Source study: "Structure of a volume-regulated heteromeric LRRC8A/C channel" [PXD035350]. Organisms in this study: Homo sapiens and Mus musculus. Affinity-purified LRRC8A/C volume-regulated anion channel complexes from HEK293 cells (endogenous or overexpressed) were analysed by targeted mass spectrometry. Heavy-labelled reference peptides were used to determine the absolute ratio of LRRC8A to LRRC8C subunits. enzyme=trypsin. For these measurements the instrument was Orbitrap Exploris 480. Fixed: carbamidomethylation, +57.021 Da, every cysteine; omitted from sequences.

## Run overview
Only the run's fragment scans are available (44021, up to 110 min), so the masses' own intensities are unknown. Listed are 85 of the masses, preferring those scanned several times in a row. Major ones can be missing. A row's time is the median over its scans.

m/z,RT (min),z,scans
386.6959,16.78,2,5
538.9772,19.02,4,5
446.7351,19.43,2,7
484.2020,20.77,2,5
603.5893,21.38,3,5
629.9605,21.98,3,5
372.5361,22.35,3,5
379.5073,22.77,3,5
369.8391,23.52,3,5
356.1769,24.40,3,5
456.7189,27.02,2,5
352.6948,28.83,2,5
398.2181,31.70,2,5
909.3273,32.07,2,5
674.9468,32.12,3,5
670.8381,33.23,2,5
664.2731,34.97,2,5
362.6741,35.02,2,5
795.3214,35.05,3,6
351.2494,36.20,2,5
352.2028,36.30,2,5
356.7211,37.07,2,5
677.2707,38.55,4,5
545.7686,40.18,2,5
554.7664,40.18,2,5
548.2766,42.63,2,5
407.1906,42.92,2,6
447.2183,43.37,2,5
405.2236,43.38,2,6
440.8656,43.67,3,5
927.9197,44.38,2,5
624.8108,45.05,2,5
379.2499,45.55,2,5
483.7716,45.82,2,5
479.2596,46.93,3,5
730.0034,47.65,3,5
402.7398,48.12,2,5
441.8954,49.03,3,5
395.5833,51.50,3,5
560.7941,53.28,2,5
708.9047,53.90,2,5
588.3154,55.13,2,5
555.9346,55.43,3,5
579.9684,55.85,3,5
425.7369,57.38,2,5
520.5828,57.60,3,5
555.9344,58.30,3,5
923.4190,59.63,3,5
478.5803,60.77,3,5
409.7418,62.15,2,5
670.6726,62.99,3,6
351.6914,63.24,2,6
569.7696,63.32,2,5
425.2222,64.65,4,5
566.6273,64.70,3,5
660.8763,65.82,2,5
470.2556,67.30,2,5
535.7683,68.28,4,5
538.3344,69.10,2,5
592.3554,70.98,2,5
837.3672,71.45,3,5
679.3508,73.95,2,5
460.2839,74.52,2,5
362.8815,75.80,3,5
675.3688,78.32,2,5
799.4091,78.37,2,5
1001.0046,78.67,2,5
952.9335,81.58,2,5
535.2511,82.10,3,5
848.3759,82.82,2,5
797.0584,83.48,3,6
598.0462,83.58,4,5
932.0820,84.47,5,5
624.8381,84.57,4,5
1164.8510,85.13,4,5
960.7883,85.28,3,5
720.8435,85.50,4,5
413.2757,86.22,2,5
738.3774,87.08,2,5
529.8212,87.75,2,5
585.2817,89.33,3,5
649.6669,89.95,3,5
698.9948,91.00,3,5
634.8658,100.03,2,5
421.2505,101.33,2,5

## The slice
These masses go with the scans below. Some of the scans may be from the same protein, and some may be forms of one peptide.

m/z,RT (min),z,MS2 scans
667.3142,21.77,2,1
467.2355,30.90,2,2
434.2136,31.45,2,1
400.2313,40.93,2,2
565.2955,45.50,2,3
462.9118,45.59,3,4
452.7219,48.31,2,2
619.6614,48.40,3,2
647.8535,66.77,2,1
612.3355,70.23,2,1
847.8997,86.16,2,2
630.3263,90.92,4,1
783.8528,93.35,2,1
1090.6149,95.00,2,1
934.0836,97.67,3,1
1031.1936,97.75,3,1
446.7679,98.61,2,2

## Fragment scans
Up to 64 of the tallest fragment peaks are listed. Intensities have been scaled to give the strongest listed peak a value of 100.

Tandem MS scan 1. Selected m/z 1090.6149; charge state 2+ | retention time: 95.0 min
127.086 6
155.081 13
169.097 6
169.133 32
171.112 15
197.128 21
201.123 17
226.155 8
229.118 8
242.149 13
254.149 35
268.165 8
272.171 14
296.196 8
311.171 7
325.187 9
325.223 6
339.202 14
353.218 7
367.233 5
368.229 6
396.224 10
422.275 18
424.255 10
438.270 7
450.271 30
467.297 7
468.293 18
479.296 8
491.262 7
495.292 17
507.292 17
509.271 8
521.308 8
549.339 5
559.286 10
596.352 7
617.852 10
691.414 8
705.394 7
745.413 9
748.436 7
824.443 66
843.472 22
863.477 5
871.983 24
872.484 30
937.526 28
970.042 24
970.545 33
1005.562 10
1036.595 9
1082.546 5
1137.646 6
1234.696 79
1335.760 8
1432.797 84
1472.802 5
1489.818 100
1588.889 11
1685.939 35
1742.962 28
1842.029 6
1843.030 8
Sequence: VAAPVGPVGPTPTVLPMGAPVPR
Match probability: 0.99
Not ruled out: nothing close
Peak assignments:
127.086 6 int(GP-CO)
155.081 13 int(GP)
169.097 6 int(AP)
169.133 32 int(PV-CO)
171.112 15 b2
197.128 21 int(PV)
201.123 17 int(TV)
226.155 8 ?
229.118 8 ?
242.149 13 b3
254.149 35 int(PVG)
268.165 8 int(APV)
272.171 14 y2
296.196 8 ?
311.171 7 int(GPVG)
325.187 9 int(APVG)
325.223 6 ?
339.202 14 b4
353.218 7 int(VGPV)
367.233 5 ?
368.229 6 ?
396.224 10 ?
422.275 18 ?
424.255 10 ?
438.270 7 b5
450.271 30 int(PVGPV)
467.297 7 a6
468.293 18 y4
479.296 8 ?
491.262 7 ?
495.292 17 b6
507.292 17 int(PVGPVG)
509.271 8 ?
521.308 8 ?
549.339 5 ?
559.286 10 ?
596.352 7 y6
617.852 10 y12^2+
691.414 8 b8
705.394 7 ?
745.413 9 y15^2+
748.436 7 b9
824.443 66 y8
843.472 22 y17^2+
863.477 5 y18-NH3^2+
871.983 24 y18^2+
872.484 30 y18^2+ 13C
937.526 28 y9
970.042 24 y20^2+
970.545 33 y20^2+ 13C
1005.562 10 y21^2+
1036.595 9 y10
1082.546 5 ?
1137.646 6 y11
1234.696 79 y12
1335.760 8 ?
1432.797 84 y14
1472.802 5 y15-NH3
1489.818 100 y15
1588.889 11 y16
1685.939 35 y17
1742.962 28 y18
1842.029 6 y19
1843.030 8 y19 13C

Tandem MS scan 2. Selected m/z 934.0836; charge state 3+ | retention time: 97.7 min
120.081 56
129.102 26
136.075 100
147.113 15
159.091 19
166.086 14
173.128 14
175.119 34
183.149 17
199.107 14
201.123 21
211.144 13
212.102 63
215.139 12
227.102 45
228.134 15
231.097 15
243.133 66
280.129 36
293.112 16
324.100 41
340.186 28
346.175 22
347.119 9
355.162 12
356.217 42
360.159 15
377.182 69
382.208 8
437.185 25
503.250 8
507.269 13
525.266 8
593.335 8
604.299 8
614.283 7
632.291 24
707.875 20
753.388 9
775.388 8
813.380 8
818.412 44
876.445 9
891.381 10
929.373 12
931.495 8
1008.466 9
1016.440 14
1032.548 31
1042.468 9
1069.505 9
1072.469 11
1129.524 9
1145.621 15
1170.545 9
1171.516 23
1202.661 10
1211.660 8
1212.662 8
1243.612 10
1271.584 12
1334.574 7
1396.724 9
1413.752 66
Sequence: GSDSPAADVEIEYVTEEPEIYEPNF
Match probability: 0.90
Not ruled out: nothing close
Peak assignments:
120.081 56 imm F
129.102 26 ?
136.075 100 imm Y
147.113 15 ?
159.091 19 ?
166.086 14 y1
173.128 14 ?
175.119 34 ?
183.149 17 ?
199.107 14 ?
201.123 21 ?
211.144 13 ?
212.102 63 ?
215.139 12 ?
227.102 45 ?
228.134 15 ?
231.097 15 ?
243.133 66 ?
280.129 36 y2
293.112 16 ?
324.100 41 ?
340.186 28 int(PEI)
346.175 22 ?
347.119 9 b4
355.162 12 int(PAAD)
356.217 42 ?
360.159 15 y3-NH3
377.182 69 y3
382.208 8 ?
437.185 25 ?
503.250 8 int(PEIY)
507.269 13 ?
525.266 8 ?
593.335 8 ?
604.299 8 ?
614.283 7 ?
632.291 24 int(PEIYE)
707.875 20 ?
753.388 9 ?
775.388 8 ?
813.380 8 ?
818.412 44 ?
876.445 9 ?
891.381 10 ?
929.373 12 ?
931.495 8 ?
1008.466 9 y8
1016.440 14 ?
1032.548 31 ?
1042.468 9 b11
1069.505 9 ?
1072.469 11 ?
1129.524 9 ?
1145.621 15 ?
1170.545 9 ?
1171.516 23 b12
1202.661 10 ?
1211.660 8 ?
1212.662 8 ?
1243.612 10 ?
1271.584 12 ?
1334.574 7 b13
1396.724 9 ?
1413.752 66 ?

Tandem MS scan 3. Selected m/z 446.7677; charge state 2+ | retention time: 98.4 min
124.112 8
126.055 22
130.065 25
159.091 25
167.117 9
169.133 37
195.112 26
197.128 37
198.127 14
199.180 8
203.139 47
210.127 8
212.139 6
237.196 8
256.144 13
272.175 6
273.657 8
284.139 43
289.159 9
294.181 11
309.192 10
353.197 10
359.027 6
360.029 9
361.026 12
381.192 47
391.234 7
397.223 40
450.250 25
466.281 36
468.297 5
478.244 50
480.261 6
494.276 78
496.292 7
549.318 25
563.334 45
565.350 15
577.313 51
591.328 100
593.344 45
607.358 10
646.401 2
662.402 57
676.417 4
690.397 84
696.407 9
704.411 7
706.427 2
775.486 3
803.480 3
Sequence: VPPPWLIA
Match probability: 0.95
Not ruled out: nothing close
Peak assignments:
124.112 8 ?
126.055 22 ?
130.065 25 ?
159.091 25 imm W
167.117 9 ?
169.133 37 a2
195.112 26 ?
197.128 37 b2
198.127 14 ?
199.180 8 ?
203.139 47 y2
210.127 8 ?
212.139 6 ?
237.196 8 ?
256.144 13 ?
272.175 6 ?
273.657 8 ?
284.139 43 ?
289.159 9 ?
294.181 11 b3
309.192 10 ?
353.197 10 ?
359.027 6 ?
360.029 9 ?
361.026 12 ?
381.192 47 int(PPW)
391.234 7 b4
397.223 40 int(PWL)
450.250 25 ?
466.281 36 ?
468.297 5 ?
478.244 50 int(PPPW)
480.261 6 ?
494.276 78 int(PPWL)
496.292 7 ?
549.318 25 a5
563.334 45 ?
565.350 15 ?
577.313 51 b5
591.328 100 int(PPPWL)
593.344 45 ?
607.358 10 int(PPWLI)
646.401 2 ?
662.402 57 a6
676.417 4 ?
690.397 84 b6
696.407 9 y6
704.411 7 int(PPPWLI)
706.427 2 ?
775.486 3 a7
803.480 3 b7

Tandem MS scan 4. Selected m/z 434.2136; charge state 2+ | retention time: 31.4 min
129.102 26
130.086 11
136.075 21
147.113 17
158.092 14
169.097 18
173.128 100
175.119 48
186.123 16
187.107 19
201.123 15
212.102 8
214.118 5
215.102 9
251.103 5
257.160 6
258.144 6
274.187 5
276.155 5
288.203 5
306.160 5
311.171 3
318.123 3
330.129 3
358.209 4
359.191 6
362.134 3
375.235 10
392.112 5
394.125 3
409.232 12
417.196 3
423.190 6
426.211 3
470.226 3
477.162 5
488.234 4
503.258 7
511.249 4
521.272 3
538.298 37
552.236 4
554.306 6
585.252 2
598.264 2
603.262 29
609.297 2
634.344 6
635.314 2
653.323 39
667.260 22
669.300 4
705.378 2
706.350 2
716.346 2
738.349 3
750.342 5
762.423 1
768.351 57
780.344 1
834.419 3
Sequence: VDDYTVR
Match probability: 0.99
Not ruled out: nothing close
Peak assignments:
129.102 26 ?
130.086 11 ?
136.075 21 imm Y
147.113 17 ?
158.092 14 y1-NH3
169.097 18 ?
173.128 100 int(TV-CO)
175.119 48 y1
186.123 16 ?
187.107 19 a2
201.123 15 int(TV)
212.102 8 ?
214.118 5 ?
215.102 9 b2
251.103 5 ?
257.160 6 y2-NH3
258.144 6 ?
274.187 5 y2
276.155 5 ?
288.203 5 ?
306.160 5 ?
311.171 3 ?
318.123 3 ?
330.129 3 b3
358.209 4 y3-NH3
359.191 6 ?
362.134 3 ?
375.235 10 y3
392.112 5 ?
394.125 3 int(DDY)
409.232 12 ?
417.196 3 ?
423.190 6 ?
426.211 3 ?
470.226 3 ?
477.162 5 ?
488.234 4 ?
503.258 7 ?
511.249 4 ?
521.272 3 y4-NH3
538.298 37 y4
552.236 4 ?
554.306 6 ?
585.252 2 ?
598.264 2 ?
603.262 29 ?
609.297 2 ?
634.344 6 ?
635.314 2 y5-H2O
653.323 39 y5
667.260 22 ?
669.300 4 ?
705.378 2 ?
706.350 2 ?
716.346 2 ?
738.349 3 ?
750.342 5 y6-H2O
762.423 1 ?
768.351 57 y6
780.344 1 ?
834.419 3 ?

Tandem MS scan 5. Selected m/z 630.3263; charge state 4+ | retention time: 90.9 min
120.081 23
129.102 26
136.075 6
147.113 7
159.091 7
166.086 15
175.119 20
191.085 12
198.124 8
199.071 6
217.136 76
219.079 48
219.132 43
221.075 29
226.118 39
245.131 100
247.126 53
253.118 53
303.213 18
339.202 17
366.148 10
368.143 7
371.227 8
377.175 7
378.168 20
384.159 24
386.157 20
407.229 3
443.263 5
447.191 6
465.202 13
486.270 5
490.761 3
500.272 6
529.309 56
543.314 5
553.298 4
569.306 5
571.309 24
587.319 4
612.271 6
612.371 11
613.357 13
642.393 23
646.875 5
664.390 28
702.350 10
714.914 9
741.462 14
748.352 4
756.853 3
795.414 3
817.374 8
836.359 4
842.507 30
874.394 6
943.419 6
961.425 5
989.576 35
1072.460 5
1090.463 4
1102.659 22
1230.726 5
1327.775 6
Sequence: KIEEAMDGSETPQLFTVLPEKR
Match probability: 0.99
Not ruled out: nothing close
Peak assignments:
120.081 23 imm F
129.102 26 ?
136.075 6 ?
147.113 7 ?
159.091 7 ?
166.086 15 ?
175.119 20 y1
191.085 12 ?
198.124 8 ?
199.071 6 ?
217.136 76 ?
219.079 48 ?
219.132 43 ?
221.075 29 ?
226.118 39 ?
245.131 100 ?
247.126 53 ?
253.118 53 ?
303.213 18 y2
339.202 17 int(PQL)
366.148 10 ?
368.143 7 ?
371.227 8 b3
377.175 7 ?
378.168 20 ?
384.159 24 ?
386.157 20 ?
407.229 3 ?
443.263 5 y11^3+
447.191 6 ?
465.202 13 ?
486.270 5 int(PQLF)
490.761 3 ?
500.272 6 b4
529.309 56 y4
543.314 5 a5
553.298 4 b5-H2O
569.306 5 ?
571.309 24 b5
587.319 4 int(PQLFT)
612.271 6 ?
612.371 11 ?
613.357 13 ?
642.393 23 y5
646.875 5 ?
664.390 28 y11^2+
702.350 10 b6
714.914 9 y12^2+
741.462 14 y6
748.352 4 ?
756.853 3 b14-NH3^2+
795.414 3 ?
817.374 8 b7
836.359 4 ?
842.507 30 y7
874.394 6 b8
943.419 6 b9-H2O
961.425 5 b9
989.576 35 y8
1072.460 5 b10-H2O
1090.463 4 b10
1102.659 22 y9
1230.726 5 y10
1327.775 6 y11

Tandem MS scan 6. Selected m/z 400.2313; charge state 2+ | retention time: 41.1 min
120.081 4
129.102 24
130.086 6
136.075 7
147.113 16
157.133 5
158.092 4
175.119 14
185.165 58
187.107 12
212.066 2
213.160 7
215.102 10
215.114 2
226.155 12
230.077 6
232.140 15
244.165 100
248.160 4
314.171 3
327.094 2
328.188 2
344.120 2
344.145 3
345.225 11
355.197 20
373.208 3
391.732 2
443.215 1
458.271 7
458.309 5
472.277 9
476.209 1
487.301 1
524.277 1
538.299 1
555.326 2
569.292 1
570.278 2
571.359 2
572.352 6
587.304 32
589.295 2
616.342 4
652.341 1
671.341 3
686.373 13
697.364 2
Sequence: LVDVEPK
Match probability: 0.99
Not ruled out: nothing close
Peak assignments:
120.081 4 ?
129.102 24 y1-H2O
130.086 6 y1-NH3
136.075 7 ?
147.113 16 y1
157.133 5 ?
158.092 4 ?
175.119 14 ?
185.165 58 a2
187.107 12 int(VD-CO)
212.066 2 ?
213.160 7 b2
215.102 10 int(VD)
215.114 2 ?
226.155 12 y2-H2O
230.077 6 ?
232.140 15 ?
244.165 100 y2
248.160 4 ?
314.171 3 int(VDV)
327.094 2 ?
328.188 2 b3
344.120 2 ?
344.145 3 int(DVE)
345.225 11 ?
355.197 20 y3-H2O
373.208 3 y3
391.732 2 ?
443.215 1 int(VDVE)
458.271 7 ?
458.309 5 ?
472.277 9 y4
476.209 1 ?
487.301 1 ?
524.277 1 ?
538.299 1 ?
555.326 2 ?
569.292 1 y5-H2O
570.278 2 y5-NH3
571.359 2 ?
572.352 6 ?
587.304 32 y5
589.295 2 ?
616.342 4 ?
652.341 1 ?
671.341 3 ?
686.373 13 y6
697.364 2 ?

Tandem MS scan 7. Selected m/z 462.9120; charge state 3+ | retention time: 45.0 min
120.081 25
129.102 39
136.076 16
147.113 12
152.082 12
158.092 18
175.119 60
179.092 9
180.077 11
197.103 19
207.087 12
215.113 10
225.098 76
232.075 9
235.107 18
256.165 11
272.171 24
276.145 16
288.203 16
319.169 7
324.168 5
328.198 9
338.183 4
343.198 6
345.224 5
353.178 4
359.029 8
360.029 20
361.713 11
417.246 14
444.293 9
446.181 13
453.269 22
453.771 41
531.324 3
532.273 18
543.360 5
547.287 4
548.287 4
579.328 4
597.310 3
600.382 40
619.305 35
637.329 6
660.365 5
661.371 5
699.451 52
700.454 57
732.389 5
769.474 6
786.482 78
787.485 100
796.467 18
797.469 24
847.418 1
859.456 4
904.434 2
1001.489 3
Sequence: EKKPGDLSDELR
Match probability: 0.99
Not ruled out: nothing close
Peak assignments:
120.081 25 ?
129.102 39 ?
136.076 16 ?
147.113 12 ?
152.082 12 ?
158.092 18 y1-NH3
175.119 60 y1
179.092 9 ?
180.077 11 ?
197.103 19 ?
207.087 12 ?
215.113 10 ?
225.098 76 ?
232.075 9 ?
235.107 18 ?
256.165 11 ?
272.171 24 ?
276.145 16 ?
288.203 16 y2
319.169 7 b6-H2O^2+
324.168 5 ?
328.198 9 ?
338.183 4 ?
343.198 6 ?
345.224 5 ?
353.178 4 ?
359.029 8 ?
360.029 20 ?
361.713 11 ?
417.246 14 y3
444.293 9 ?
446.181 13 ?
453.269 22 ?
453.771 41 ?
531.324 3 ?
532.273 18 y4
543.360 5 ?
547.287 4 ?
548.287 4 ?
579.328 4 ?
597.310 3 ?
600.382 40 ?
619.305 35 y5
637.329 6 b6-H2O
660.365 5 ?
661.371 5 ?
699.451 52 ?
700.454 57 ?
732.389 5 y6
769.474 6 ?
786.482 78 ?
787.485 100 ?
796.467 18 ?
797.469 24 ?
847.418 1 y7
859.456 4 ?
904.434 2 y8
1001.489 3 y9
Looks chimeric with: HSVGVVIGR [z=2] - b2 225.098, b3 324.168, y3 345.224, y4 444.293, y5 543.360, b6 579.328, y6 600.382, y7 699.451, y8 786.482

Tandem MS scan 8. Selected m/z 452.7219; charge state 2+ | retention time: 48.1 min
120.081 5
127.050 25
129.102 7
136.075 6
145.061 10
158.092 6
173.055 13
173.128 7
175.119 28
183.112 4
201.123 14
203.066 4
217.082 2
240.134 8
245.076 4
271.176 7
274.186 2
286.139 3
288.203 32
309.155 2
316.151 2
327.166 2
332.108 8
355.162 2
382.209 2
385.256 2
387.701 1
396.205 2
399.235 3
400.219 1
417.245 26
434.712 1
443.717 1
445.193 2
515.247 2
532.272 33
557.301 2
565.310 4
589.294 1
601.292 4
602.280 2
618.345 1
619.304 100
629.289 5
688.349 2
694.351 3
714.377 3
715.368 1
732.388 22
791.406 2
Against scan 7, this peptide measures about 482.28 Da lighter. Recurring here: scan 7's y1, y2, y3, y4, y5 and y6.
Sequence: GDLSDELR
Match probability: 0.99
Not ruled out: nothing close
Peak assignments:
120.081 5 ?
127.050 25 ?
129.102 7 ?
136.075 6 ?
145.061 10 a2
158.092 6 y1-NH3
173.055 13 b2
173.128 7 int(LS-CO)
175.119 28 y1
183.112 4 int(LS-H2O)
201.123 14 int(LS)
203.066 4 int(SD)
217.082 2 int(DE-CO)
240.134 8 ?
245.076 4 int(DE)
271.176 7 y2-NH3
274.186 2 ?
286.139 3 b3
288.203 32 y2
309.155 2 ?
316.151 2 int(DLS)
327.166 2 ?
332.108 8 int(SDE)
355.162 2 b4-H2O
382.209 2 ?
385.256 2 ?
387.701 1 ?
396.205 2 ?
399.235 3 y3-H2O
400.219 1 y3-NH3
417.245 26 y3
434.712 1 ?
443.717 1 parent-H2O^2+
445.193 2 int(LSDE)
515.247 2 y4-NH3
532.272 33 y4
557.301 2 ?
565.310 4 ?
589.294 1 ?
601.292 4 y5-H2O
602.280 2 y5-NH3
618.345 1 ?
619.304 100 y5
629.289 5 ?
688.349 2 ?
694.351 3 ?
714.377 3 y6-H2O
715.368 1 y6-NH3
732.388 22 y6
791.406 2 ?

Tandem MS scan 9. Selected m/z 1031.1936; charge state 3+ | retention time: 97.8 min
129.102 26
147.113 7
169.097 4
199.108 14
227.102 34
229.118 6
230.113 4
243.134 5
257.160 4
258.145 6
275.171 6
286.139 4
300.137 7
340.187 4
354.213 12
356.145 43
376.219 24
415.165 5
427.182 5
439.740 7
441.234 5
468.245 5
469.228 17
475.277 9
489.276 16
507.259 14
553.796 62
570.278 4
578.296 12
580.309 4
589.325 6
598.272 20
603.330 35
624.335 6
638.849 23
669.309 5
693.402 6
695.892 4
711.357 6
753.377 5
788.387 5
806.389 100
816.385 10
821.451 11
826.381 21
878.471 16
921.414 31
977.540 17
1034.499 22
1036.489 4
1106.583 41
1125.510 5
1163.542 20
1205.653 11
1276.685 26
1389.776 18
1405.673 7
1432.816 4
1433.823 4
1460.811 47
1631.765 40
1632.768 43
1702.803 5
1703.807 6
Sequence: KGPAPELQGVEVALAPEELELDPMAMTQK
Match probability: 0.99
Not ruled out: nothing close
Peak assignments:
129.102 26 y1-H2O
147.113 7 y1
169.097 4 b2-NH3
199.108 14 int(PE-CO)
227.102 34 int(PE)
229.118 6 int(VE)
230.113 4 int(TQ)
243.134 5 int(EL)
257.160 4 y2-H2O
258.145 6 y2-NH3
275.171 6 y2
286.139 4 int(GVE)
300.137 7 int(PMA)
340.187 4 int(PEL)
354.213 12 b4
356.145 43 int(PEE)
376.219 24 y3
415.165 5 int(DPMA)
427.182 5 int(APEE)
439.740 7 b9^2+
441.234 5 ?
468.245 5 int(PELQ)
469.228 17 int(PEEL)
475.277 9 ?
489.276 16 b10^2+
507.259 14 y4
553.796 62 b11^2+
570.278 4 ?
578.296 12 y5
580.309 4 b6
589.325 6 ?
598.272 20 int(PEELE)
603.330 35 b12^2+
624.335 6 int(PELQGV)
638.849 23 b13^2+
669.309 5 ?
693.402 6 ?
695.892 4 ?
711.357 6 int(PEELEL)
753.377 5 ?
788.387 5 ?
806.389 100 y7
816.385 10 y14^2+
821.451 11 b8
826.381 21 ?
878.471 16 b9
921.414 31 y8
977.540 17 b10
1034.499 22 y9
1036.489 4 ?
1106.583 41 b11
1125.510 5 ?
1163.542 20 y10
1205.653 11 b12
1276.685 26 b13
1389.776 18 b14
1405.673 7 y12
1432.816 4 a15
1433.823 4 a15 13C
1460.811 47 b15
1631.765 40 y14
1632.768 43 y14 13C
1702.803 5 y15
1703.807 6 y15 13C

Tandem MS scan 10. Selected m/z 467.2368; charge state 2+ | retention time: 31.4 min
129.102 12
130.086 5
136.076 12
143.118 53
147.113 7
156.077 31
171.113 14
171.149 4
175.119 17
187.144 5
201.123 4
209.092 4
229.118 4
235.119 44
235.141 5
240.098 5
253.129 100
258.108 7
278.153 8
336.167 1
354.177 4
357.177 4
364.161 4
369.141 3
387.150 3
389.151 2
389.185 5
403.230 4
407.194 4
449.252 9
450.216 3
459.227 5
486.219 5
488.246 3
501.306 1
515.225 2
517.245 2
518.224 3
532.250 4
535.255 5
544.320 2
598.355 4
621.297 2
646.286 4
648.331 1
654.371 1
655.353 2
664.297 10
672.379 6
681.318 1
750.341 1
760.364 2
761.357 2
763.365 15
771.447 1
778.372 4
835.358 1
Sequence: AVVEQEMK
Match probability: 0.99
Not ruled out: nothing close
Peak assignments:
129.102 12 y1-H2O
130.086 5 y1-NH3
136.076 12 ?
143.118 53 a2
147.113 7 y1
156.077 31 ?
171.113 14 b2
171.149 4 ?
175.119 17 ?
187.144 5 ?
201.123 4 ?
209.092 4 ?
229.118 4 ?
235.119 44 ?
235.141 5 ?
240.098 5 ?
253.129 100 ?
258.108 7 ?
278.153 8 y2
336.167 1 ?
354.177 4 ?
357.177 4 int(VEQ)
364.161 4 ?
369.141 3 int(EQE-H2O)
387.150 3 int(EQE)
389.151 2 int(QEM)
389.185 5 y3-H2O
403.230 4 ?
407.194 4 y3
449.252 9 ?
450.216 3 ?
459.227 5 ?
486.219 5 int(VEQE)
488.246 3 ?
501.306 1 ?
515.225 2 ?
517.245 2 y4-H2O
518.224 3 y4-NH3
532.250 4 ?
535.255 5 y4
544.320 2 ?
598.355 4 ?
621.297 2 ?
646.286 4 y5-H2O
648.331 1 ?
654.371 1 ?
655.353 2 ?
664.297 10 y5
672.379 6 ?
681.318 1 ?
750.341 1 ?
760.364 2 ?
761.357 2 ?
763.365 15 y6
771.447 1 ?
778.372 4 ?
835.358 1 ?

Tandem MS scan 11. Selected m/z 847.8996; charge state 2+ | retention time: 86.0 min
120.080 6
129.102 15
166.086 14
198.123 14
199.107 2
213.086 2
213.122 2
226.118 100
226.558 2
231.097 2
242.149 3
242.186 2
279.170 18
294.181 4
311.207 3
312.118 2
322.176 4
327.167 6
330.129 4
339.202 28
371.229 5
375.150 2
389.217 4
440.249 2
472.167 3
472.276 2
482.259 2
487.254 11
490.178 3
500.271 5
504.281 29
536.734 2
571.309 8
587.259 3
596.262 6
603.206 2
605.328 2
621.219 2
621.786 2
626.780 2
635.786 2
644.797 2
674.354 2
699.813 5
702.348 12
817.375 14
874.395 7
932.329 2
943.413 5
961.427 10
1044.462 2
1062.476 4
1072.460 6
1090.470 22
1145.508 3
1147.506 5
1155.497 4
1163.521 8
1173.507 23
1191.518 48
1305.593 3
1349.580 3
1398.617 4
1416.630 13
Relative to scan 5, the neutral mass is about 823.49 Da lighter. The peaks in common include scan 5's b3, b4, b5, b6, b7, b8, b9 and b10. Moved by the same mass: scan 5's y8 to 166.086 (y1 here), y9 to 279.170 (y2 here), y11 to 504.281 (y4 here).
Sequence: KIEEAMDGSETPQLF
Match probability: 0.99
Not ruled out: nothing close
Peak assignments:
120.080 6 imm F
129.102 15 ?
166.086 14 y1
198.123 14 int(PQ-CO)
199.107 2 int(TP)
213.086 2 int(ET-H2O)
213.122 2 ?
226.118 100 int(PQ)
226.558 2 ?
231.097 2 int(ET)
242.149 3 int(QL)
242.186 2 b2
279.170 18 y2
294.181 4 ?
311.207 3 ?
312.118 2 int(EEA-H2O)
322.176 4 ?
327.167 6 int(TPQ)
330.129 4 int(EEA)
339.202 28 int(PQL)
371.229 5 b3
375.150 2 int(GSET)
389.217 4 y3-H2O
440.249 2 int(TPQL)
472.167 3 ?
472.276 2 a4
482.259 2 b4-H2O
487.254 11 y4-NH3
490.178 3 ?
500.271 5 b4
504.281 29 y4
536.734 2 b10-H2O^2+
571.309 8 b5
587.259 3 b11-H2O^2+
596.262 6 b11^2+
603.206 2 ?
605.328 2 y5
621.219 2 ?
621.786 2 ?
626.780 2 ?
635.786 2 b12-H2O^2+
644.797 2 ?
674.354 2 a6
699.813 5 b13-H2O^2+
702.348 12 b6
817.375 14 b7
874.395 7 b8
932.329 2 ?
943.413 5 b9-H2O
961.427 10 b9
1044.462 2 ?
1062.476 4 a10
1072.460 6 b10-H2O
1090.470 22 b10
1145.508 3 ?
1147.506 5 ?
1155.497 4 ?
1163.521 8 a11
1173.507 23 b11-H2O
1191.518 48 b11
1305.593 3 ?
1349.580 3 ?
1398.617 4 b13-H2O
1416.630 13 b13

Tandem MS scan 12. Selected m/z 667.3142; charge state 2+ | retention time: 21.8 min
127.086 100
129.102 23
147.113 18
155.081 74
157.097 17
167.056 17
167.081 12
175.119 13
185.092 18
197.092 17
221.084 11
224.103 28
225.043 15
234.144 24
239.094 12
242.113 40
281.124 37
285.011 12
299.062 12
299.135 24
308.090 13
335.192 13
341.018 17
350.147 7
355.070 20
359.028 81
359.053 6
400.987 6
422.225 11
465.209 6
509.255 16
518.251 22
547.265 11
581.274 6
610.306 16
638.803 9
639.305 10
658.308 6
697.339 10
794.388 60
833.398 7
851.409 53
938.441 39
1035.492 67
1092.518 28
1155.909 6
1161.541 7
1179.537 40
Sequence: GPSGPSGPSTSSTSK
Match probability: 0.99
Not ruled out: nothing close
Peak assignments:
127.086 100 a2
129.102 23 y1-H2O
147.113 18 y1
155.081 74 b2
157.097 17 int(PS-CO)
167.056 17 ?
167.081 12 int(PS-H2O)
175.119 13 ?
185.092 18 int(PS)
197.092 17 ?
221.084 11 ?
224.103 28 b3-H2O
225.043 15 ?
234.144 24 y2
239.094 12 ?
242.113 40 b3
281.124 37 b4-H2O
285.011 12 ?
299.062 12 ?
299.135 24 b4
308.090 13 ?
335.192 13 y3
341.018 17 ?
350.147 7 ?
355.070 20 ?
359.028 81 ?
359.053 6 ?
400.987 6 ?
422.225 11 y4
465.209 6 b6-H2O
509.255 16 y5
518.251 22 y11^2+
547.265 11 ?
581.274 6 y13-H2O^2+
610.306 16 y6
638.803 9 y14^2+
639.305 10 y14^2+ 13C
658.308 6 parent-H2O^2+
697.339 10 y7
794.388 60 y8
833.398 7 y9-H2O
851.409 53 y9
938.441 39 y10
1035.492 67 y11
1092.518 28 y12
1155.909 6 ?
1161.541 7 y13-H2O
1179.537 40 y13

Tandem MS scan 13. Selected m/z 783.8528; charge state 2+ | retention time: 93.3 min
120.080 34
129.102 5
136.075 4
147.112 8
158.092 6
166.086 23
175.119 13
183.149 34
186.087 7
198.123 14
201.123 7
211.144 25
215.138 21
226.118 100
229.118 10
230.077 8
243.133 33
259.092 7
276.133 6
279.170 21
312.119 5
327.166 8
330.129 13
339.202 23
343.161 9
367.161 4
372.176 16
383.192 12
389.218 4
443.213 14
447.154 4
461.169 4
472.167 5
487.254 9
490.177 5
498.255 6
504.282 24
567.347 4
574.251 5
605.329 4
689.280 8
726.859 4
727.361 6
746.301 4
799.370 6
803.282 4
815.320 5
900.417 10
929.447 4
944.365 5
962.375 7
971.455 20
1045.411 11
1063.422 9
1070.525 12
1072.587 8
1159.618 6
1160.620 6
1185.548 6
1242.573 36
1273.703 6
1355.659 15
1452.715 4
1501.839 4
Against scan 11, this peptide measures about 128.09 Da lighter. Recurring here: scan 11's y1, y2, y4 and y5. Moved by the same mass: that scan's b3 to 243.133 (b2 here), b4 to 372.176 (b3 here), b5 to 443.213 (b4 here), b6 to 574.251 (b5 here), b7 to 689.280 (b6 here).
Sequence: IEEAMDGSETPQLF
Match probability: 0.99
Not ruled out: nothing close
Peak assignments:
120.080 34 imm F
129.102 5 ?
136.075 4 ?
147.112 8 ?
158.092 6 ?
166.086 23 y1
175.119 13 ?
183.149 34 ?
186.087 7 ?
198.123 14 ?
201.123 7 ?
211.144 25 ?
215.138 21 a2
226.118 100 ?
229.118 10 ?
230.077 8 ?
243.133 33 b2
259.092 7 ?
276.133 6 ?
279.170 21 y2
312.119 5 int(EEA-H2O)
327.166 8 int(TPQ)
330.129 13 int(EEA)
339.202 23 int(PQL)
343.161 9 ?
367.161 4 ?
372.176 16 b3
383.192 12 ?
389.218 4 y3-H2O
443.213 14 b4
447.154 4 int(EAMD)
461.169 4 int(EEAM)
472.167 5 ?
487.254 9 y4-NH3
490.177 5 ?
498.255 6 ?
504.282 24 y4
567.347 4 ?
574.251 5 b5
605.329 4 y5
689.280 8 b6
726.859 4 ?
727.361 6 ?
746.301 4 b7
799.370 6 ?
803.282 4 ?
815.320 5 b8-H2O
900.417 10 ?
929.447 4 ?
944.365 5 b9-H2O
962.375 7 b9
971.455 20 ?
1045.411 11 b10-H2O
1063.422 9 b10
1070.525 12 ?
1072.587 8 ?
1159.618 6 ?
1160.620 6 ?
1185.548 6 ?
1242.573 36 ?
1273.703 6 ?
1355.659 15 ?
1452.715 4 ?
1501.839 4 ?

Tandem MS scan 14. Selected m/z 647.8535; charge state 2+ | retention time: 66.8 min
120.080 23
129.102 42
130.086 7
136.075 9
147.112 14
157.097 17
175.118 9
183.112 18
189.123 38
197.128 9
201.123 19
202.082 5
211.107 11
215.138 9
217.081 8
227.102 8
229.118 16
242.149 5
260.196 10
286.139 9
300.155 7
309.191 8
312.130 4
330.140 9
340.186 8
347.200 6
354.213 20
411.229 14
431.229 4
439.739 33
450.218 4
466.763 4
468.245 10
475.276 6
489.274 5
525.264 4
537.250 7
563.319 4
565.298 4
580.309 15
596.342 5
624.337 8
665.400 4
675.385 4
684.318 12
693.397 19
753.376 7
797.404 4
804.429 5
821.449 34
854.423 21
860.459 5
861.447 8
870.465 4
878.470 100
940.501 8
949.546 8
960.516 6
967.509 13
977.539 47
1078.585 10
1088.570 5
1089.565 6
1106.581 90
Relative to scan 9, the neutral mass is about 1796.87 Da lighter. Recurring here: scan 9's b4, b6, b8, b9, b9^2+, b10, b10^2+ and b11.
Sequence: KGPAPELQGVEVA
Match probability: 0.99
Not ruled out: nothing close
Peak assignments:
120.080 23 ?
129.102 42 int(GV-CO)
130.086 7 ?
136.075 9 ?
147.112 14 ?
157.097 17 int(GV)
175.118 9 ?
183.112 18 ?
189.123 38 y2
197.128 9 ?
201.123 19 int(VE-CO)
202.082 5 ?
211.107 11 int(VE-H2O)
215.138 9 ?
217.081 8 ?
227.102 8 int(PE)
229.118 16 int(VE)
242.149 5 int(LQ)
260.196 10 ?
286.139 9 int(GVE)
300.155 7 y3-H2O
309.191 8 ?
312.130 4 ?
330.140 9 ?
340.186 8 int(PEL)
347.200 6 b7^2+
354.213 20 b4
411.229 14 b8^2+
431.229 4 b9-NH3^2+
439.739 33 b9^2+
450.218 4 ?
466.763 4 ?
468.245 10 int(PELQ)
475.276 6 ?
489.274 5 b10^2+
525.264 4 int(PELQG)
537.250 7 ?
563.319 4 ?
565.298 4 ?
580.309 15 b6
596.342 5 ?
624.337 8 int(PELQGV)
665.400 4 a7
675.385 4 b7-H2O
684.318 12 ?
693.397 19 b7
753.376 7 ?
797.404 4 ?
804.429 5 b8-NH3
821.449 34 b8
854.423 21 ?
860.459 5 b9-H2O
861.447 8 b9-NH3
870.465 4 ?
878.470 100 b9
940.501 8 ?
949.546 8 a10
960.516 6 b10-NH3
967.509 13 ?
977.539 47 b10
1078.585 10 a11
1088.570 5 b11-H2O
1089.565 6 b11-NH3
1106.581 90 b11

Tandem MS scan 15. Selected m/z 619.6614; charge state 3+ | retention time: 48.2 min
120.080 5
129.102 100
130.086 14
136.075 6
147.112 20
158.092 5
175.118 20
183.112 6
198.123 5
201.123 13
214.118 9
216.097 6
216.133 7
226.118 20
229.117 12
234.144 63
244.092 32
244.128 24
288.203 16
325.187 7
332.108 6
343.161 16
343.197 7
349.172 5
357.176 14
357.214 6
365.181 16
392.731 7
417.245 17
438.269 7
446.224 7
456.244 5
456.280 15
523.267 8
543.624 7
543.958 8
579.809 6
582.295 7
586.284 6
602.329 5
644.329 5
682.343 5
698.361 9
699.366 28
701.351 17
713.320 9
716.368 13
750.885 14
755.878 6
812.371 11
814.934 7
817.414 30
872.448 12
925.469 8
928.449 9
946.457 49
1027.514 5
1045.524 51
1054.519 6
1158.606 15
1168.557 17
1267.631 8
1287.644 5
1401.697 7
Sequence: IDKVNEIVETNRPDSK
Match probability: 0.99
Not ruled out: nothing close
Peak assignments:
120.080 5 ?
129.102 100 y1-H2O
130.086 14 y1-NH3
136.075 6 ?
147.112 20 y1
158.092 5 ?
175.118 20 ?
183.112 6 ?
198.123 5 ?
201.123 13 a2
214.118 9 int(VN)
216.097 6 int(TN)
216.133 7 y2-H2O
226.118 20 ?
229.117 12 b2
234.144 63 y2
244.092 32 int(NE)
244.128 24 int(DK)
288.203 16 ?
325.187 7 ?
332.108 6 ?
343.161 16 int(VNE)
343.197 7 int(DKV)
349.172 5 y3
357.176 14 int(NEI)
357.214 6 b3
365.181 16 ?
392.731 7 ?
417.245 17 ?
438.269 7 b4-H2O
446.224 7 y4
456.244 5 int(VNEI)
456.280 15 b4
523.267 8 y9^2+
543.624 7 y14^3+
543.958 8 y14^3+ 13C
579.809 6 y10^2+
582.295 7 ?
586.284 6 ?
602.329 5 y5
644.329 5 y11^2+
682.343 5 b6-NH3
698.361 9 y6-H2O
699.366 28 b6
701.351 17 y12^2+
713.320 9 ?
716.368 13 y6
750.885 14 y13^2+
755.878 6 ?
812.371 11 ?
814.934 7 y14^2+
817.414 30 y7
872.448 12 y15^2+
925.469 8 ?
928.449 9 y8-H2O
946.457 49 y8
1027.514 5 y9-H2O
1045.524 51 y9
1054.519 6 ?
1158.606 15 y10
1168.557 17 ?
1267.631 8 ?
1287.644 5 y11
1401.697 7 y12

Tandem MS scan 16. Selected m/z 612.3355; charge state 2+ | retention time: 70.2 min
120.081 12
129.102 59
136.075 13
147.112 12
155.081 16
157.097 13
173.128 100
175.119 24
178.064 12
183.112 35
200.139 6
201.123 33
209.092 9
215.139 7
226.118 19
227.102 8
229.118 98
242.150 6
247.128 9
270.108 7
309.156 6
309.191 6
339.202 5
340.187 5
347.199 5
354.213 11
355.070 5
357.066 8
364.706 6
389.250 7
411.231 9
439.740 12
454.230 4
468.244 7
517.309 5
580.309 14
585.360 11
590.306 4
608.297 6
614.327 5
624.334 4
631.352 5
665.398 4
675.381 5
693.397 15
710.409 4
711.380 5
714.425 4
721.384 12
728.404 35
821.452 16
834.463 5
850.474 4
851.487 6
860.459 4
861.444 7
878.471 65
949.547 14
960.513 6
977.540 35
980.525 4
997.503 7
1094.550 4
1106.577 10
Against scan 14, this peptide measures about 71.04 Da lighter. The peaks in common include that scan's b7, b7^2+, b8, b8^2+, b9, b9^2+, b10 and b11.
Sequence: KGPAPELQGVEV
Match probability: 0.99
Not ruled out: nothing close
Peak assignments:
120.081 12 ?
129.102 59 ?
136.075 13 ?
147.112 12 ?
155.081 16 ?
157.097 13 ?
173.128 100 ?
175.119 24 ?
178.064 12 ?
183.112 35 ?
200.139 6 ?
201.123 33 ?
209.092 9 ?
215.139 7 ?
226.118 19 int(GPA)
227.102 8 ?
229.118 98 y2-H2O
242.150 6 ?
247.128 9 y2
270.108 7 ?
309.156 6 ?
309.191 6 ?
339.202 5 ?
340.187 5 int(PEL)
347.199 5 b7^2+
354.213 11 b4
355.070 5 ?
357.066 8 ?
364.706 6 ?
389.250 7 ?
411.231 9 b8^2+
439.740 12 b9^2+
454.230 4 ?
468.244 7 int(PELQ)
517.309 5 ?
580.309 14 b6
585.360 11 ?
590.306 4 ?
608.297 6 ?
614.327 5 ?
624.334 4 int(PELQGV)
631.352 5 ?
665.398 4 a7
675.381 5 b7-H2O
693.397 15 b7
710.409 4 ?
711.380 5 ?
714.425 4 ?
721.384 12 ?
728.404 35 ?
821.452 16 b8
834.463 5 ?
850.474 4 a9
851.487 6 ?
860.459 4 b9-H2O
861.444 7 b9-NH3
878.471 65 b9
949.547 14 a10
960.513 6 b10-NH3
977.540 35 b10
980.525 4 ?
997.503 7 ?
1094.550 4 ?
1106.577 10 b11

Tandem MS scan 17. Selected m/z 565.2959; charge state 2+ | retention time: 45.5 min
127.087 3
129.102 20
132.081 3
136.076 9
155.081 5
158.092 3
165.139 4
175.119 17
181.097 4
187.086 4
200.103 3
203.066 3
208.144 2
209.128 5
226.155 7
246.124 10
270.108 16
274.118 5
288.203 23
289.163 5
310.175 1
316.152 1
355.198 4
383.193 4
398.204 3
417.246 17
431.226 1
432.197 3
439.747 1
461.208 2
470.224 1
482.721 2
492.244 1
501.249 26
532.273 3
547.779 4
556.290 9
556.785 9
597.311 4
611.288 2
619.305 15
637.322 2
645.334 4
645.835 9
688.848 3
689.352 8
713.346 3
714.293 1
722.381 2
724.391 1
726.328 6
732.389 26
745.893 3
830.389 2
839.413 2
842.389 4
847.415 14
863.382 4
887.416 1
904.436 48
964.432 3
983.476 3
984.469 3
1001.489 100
Against scan 8, the neutral mass is about 225.15 Da heavier. The peaks in common include scan 8's y1, y2, y3, y4, y5 and y6. Moved by the same mass: scan 8's b2 to 398.204 (b4 here).
Sequence: KPGDLSDELR
Match probability: 0.99
Not ruled out: nothing close
Peak assignments:
127.087 3 int(PG-CO)
129.102 20 ?
132.081 3 ?
136.076 9 ?
155.081 5 int(PG)
158.092 3 y1-NH3
165.139 4 ?
175.119 17 y1
181.097 4 ?
187.086 4 ?
200.103 3 ?
203.066 3 int(SD)
208.144 2 b2-H2O
209.128 5 b2-NH3
226.155 7 b2
246.124 10 ?
270.108 16 int(PGD)
274.118 5 ?
288.203 23 y2
289.163 5 ?
310.175 1 ?
316.152 1 int(DLS)
355.198 4 ?
383.193 4 int(PGDL)
398.204 3 b4
417.246 17 y3
431.226 1 ?
432.197 3 ?
439.747 1 ?
461.208 2 ?
470.224 1 int(PGDLS)
482.721 2 ?
492.244 1 y9-H2O^2+
501.249 26 y9^2+
532.273 3 y4
547.779 4 ?
556.290 9 parent-H2O^2+
556.785 9 parent-NH3^2+
597.311 4 ?
611.288 2 ?
619.305 15 y5
637.322 2 ?
645.334 4 ?
645.835 9 ?
688.848 3 ?
689.352 8 ?
713.346 3 b7
714.293 1 ?
722.381 2 ?
724.391 1 ?
726.328 6 ?
732.389 26 y6
745.893 3 ?
830.389 2 y7-NH3
839.413 2 ?
842.389 4 b8
847.415 14 y7
863.382 4 ?
887.416 1 y8-NH3
904.436 48 y8
964.432 3 ?
983.476 3 y9-H2O
984.469 3 y9-NH3
1001.489 100 y9
Looks chimeric with: SWAQASVTHGAHGDGGR [z=3] - b2 274.118, y3 289.163, y5 461.208, y8 726.328, y9 863.382, y10 964.432

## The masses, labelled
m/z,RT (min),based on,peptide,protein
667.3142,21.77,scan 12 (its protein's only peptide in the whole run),GPSGPSGPSTSSTSK,TPGS2 (rests on one peptide)
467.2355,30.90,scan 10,AVVEQEMK,PSMD6
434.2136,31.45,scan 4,VDDYTVR,PSMD14
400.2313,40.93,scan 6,LVDVEPK,SNRPD1
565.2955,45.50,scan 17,KPGDLSDELR,SF3B2
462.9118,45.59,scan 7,EKKPGDLSDELR,SF3B2
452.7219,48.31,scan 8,GDLSDELR,SF3B2
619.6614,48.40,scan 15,IDKVNEIVETNRPDSK,PSMD6
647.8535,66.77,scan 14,KGPAPELQGVEVA,SF3B2
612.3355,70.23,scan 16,KGPAPELQGVEV,SF3B2
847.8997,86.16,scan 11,KIEEAMDGSETPQLF,SF3B2
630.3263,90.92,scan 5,KIEEAMDGSETPQLFTVLPEKR,SF3B2
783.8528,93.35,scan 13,IEEAMDGSETPQLF,SF3B2
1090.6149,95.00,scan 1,VAAPVGPVGPTPTVLPMGAPVPR,SF3B2
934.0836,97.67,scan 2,GSDSPAADVEIEYVTEEPEIYEPNF,SF3B2
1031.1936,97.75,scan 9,KGPAPELQGVEVALAPEELELDPMAMTQK,SF3B2
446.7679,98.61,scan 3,VPPPWLIA,SF3B2

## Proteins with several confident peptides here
- Scans 1, 2, 3, 5, 7, 8, 9, 11, 13, 14, 16 and 17: 12 peptides of Splicing factor 3B subunit 2 (SF3B2, Q13435). These scans cover residues 223-245, 359-383, 603-614, 628-635, 770-791 and 815-843 of its 895 residues.
- Scans 10 and 15: 2 peptides of 26S proteasome non-ATPase regulatory subunit 6 (PSMD6, Q15008). These scans cover residues 276-283 and 347-362 of its 389 residues.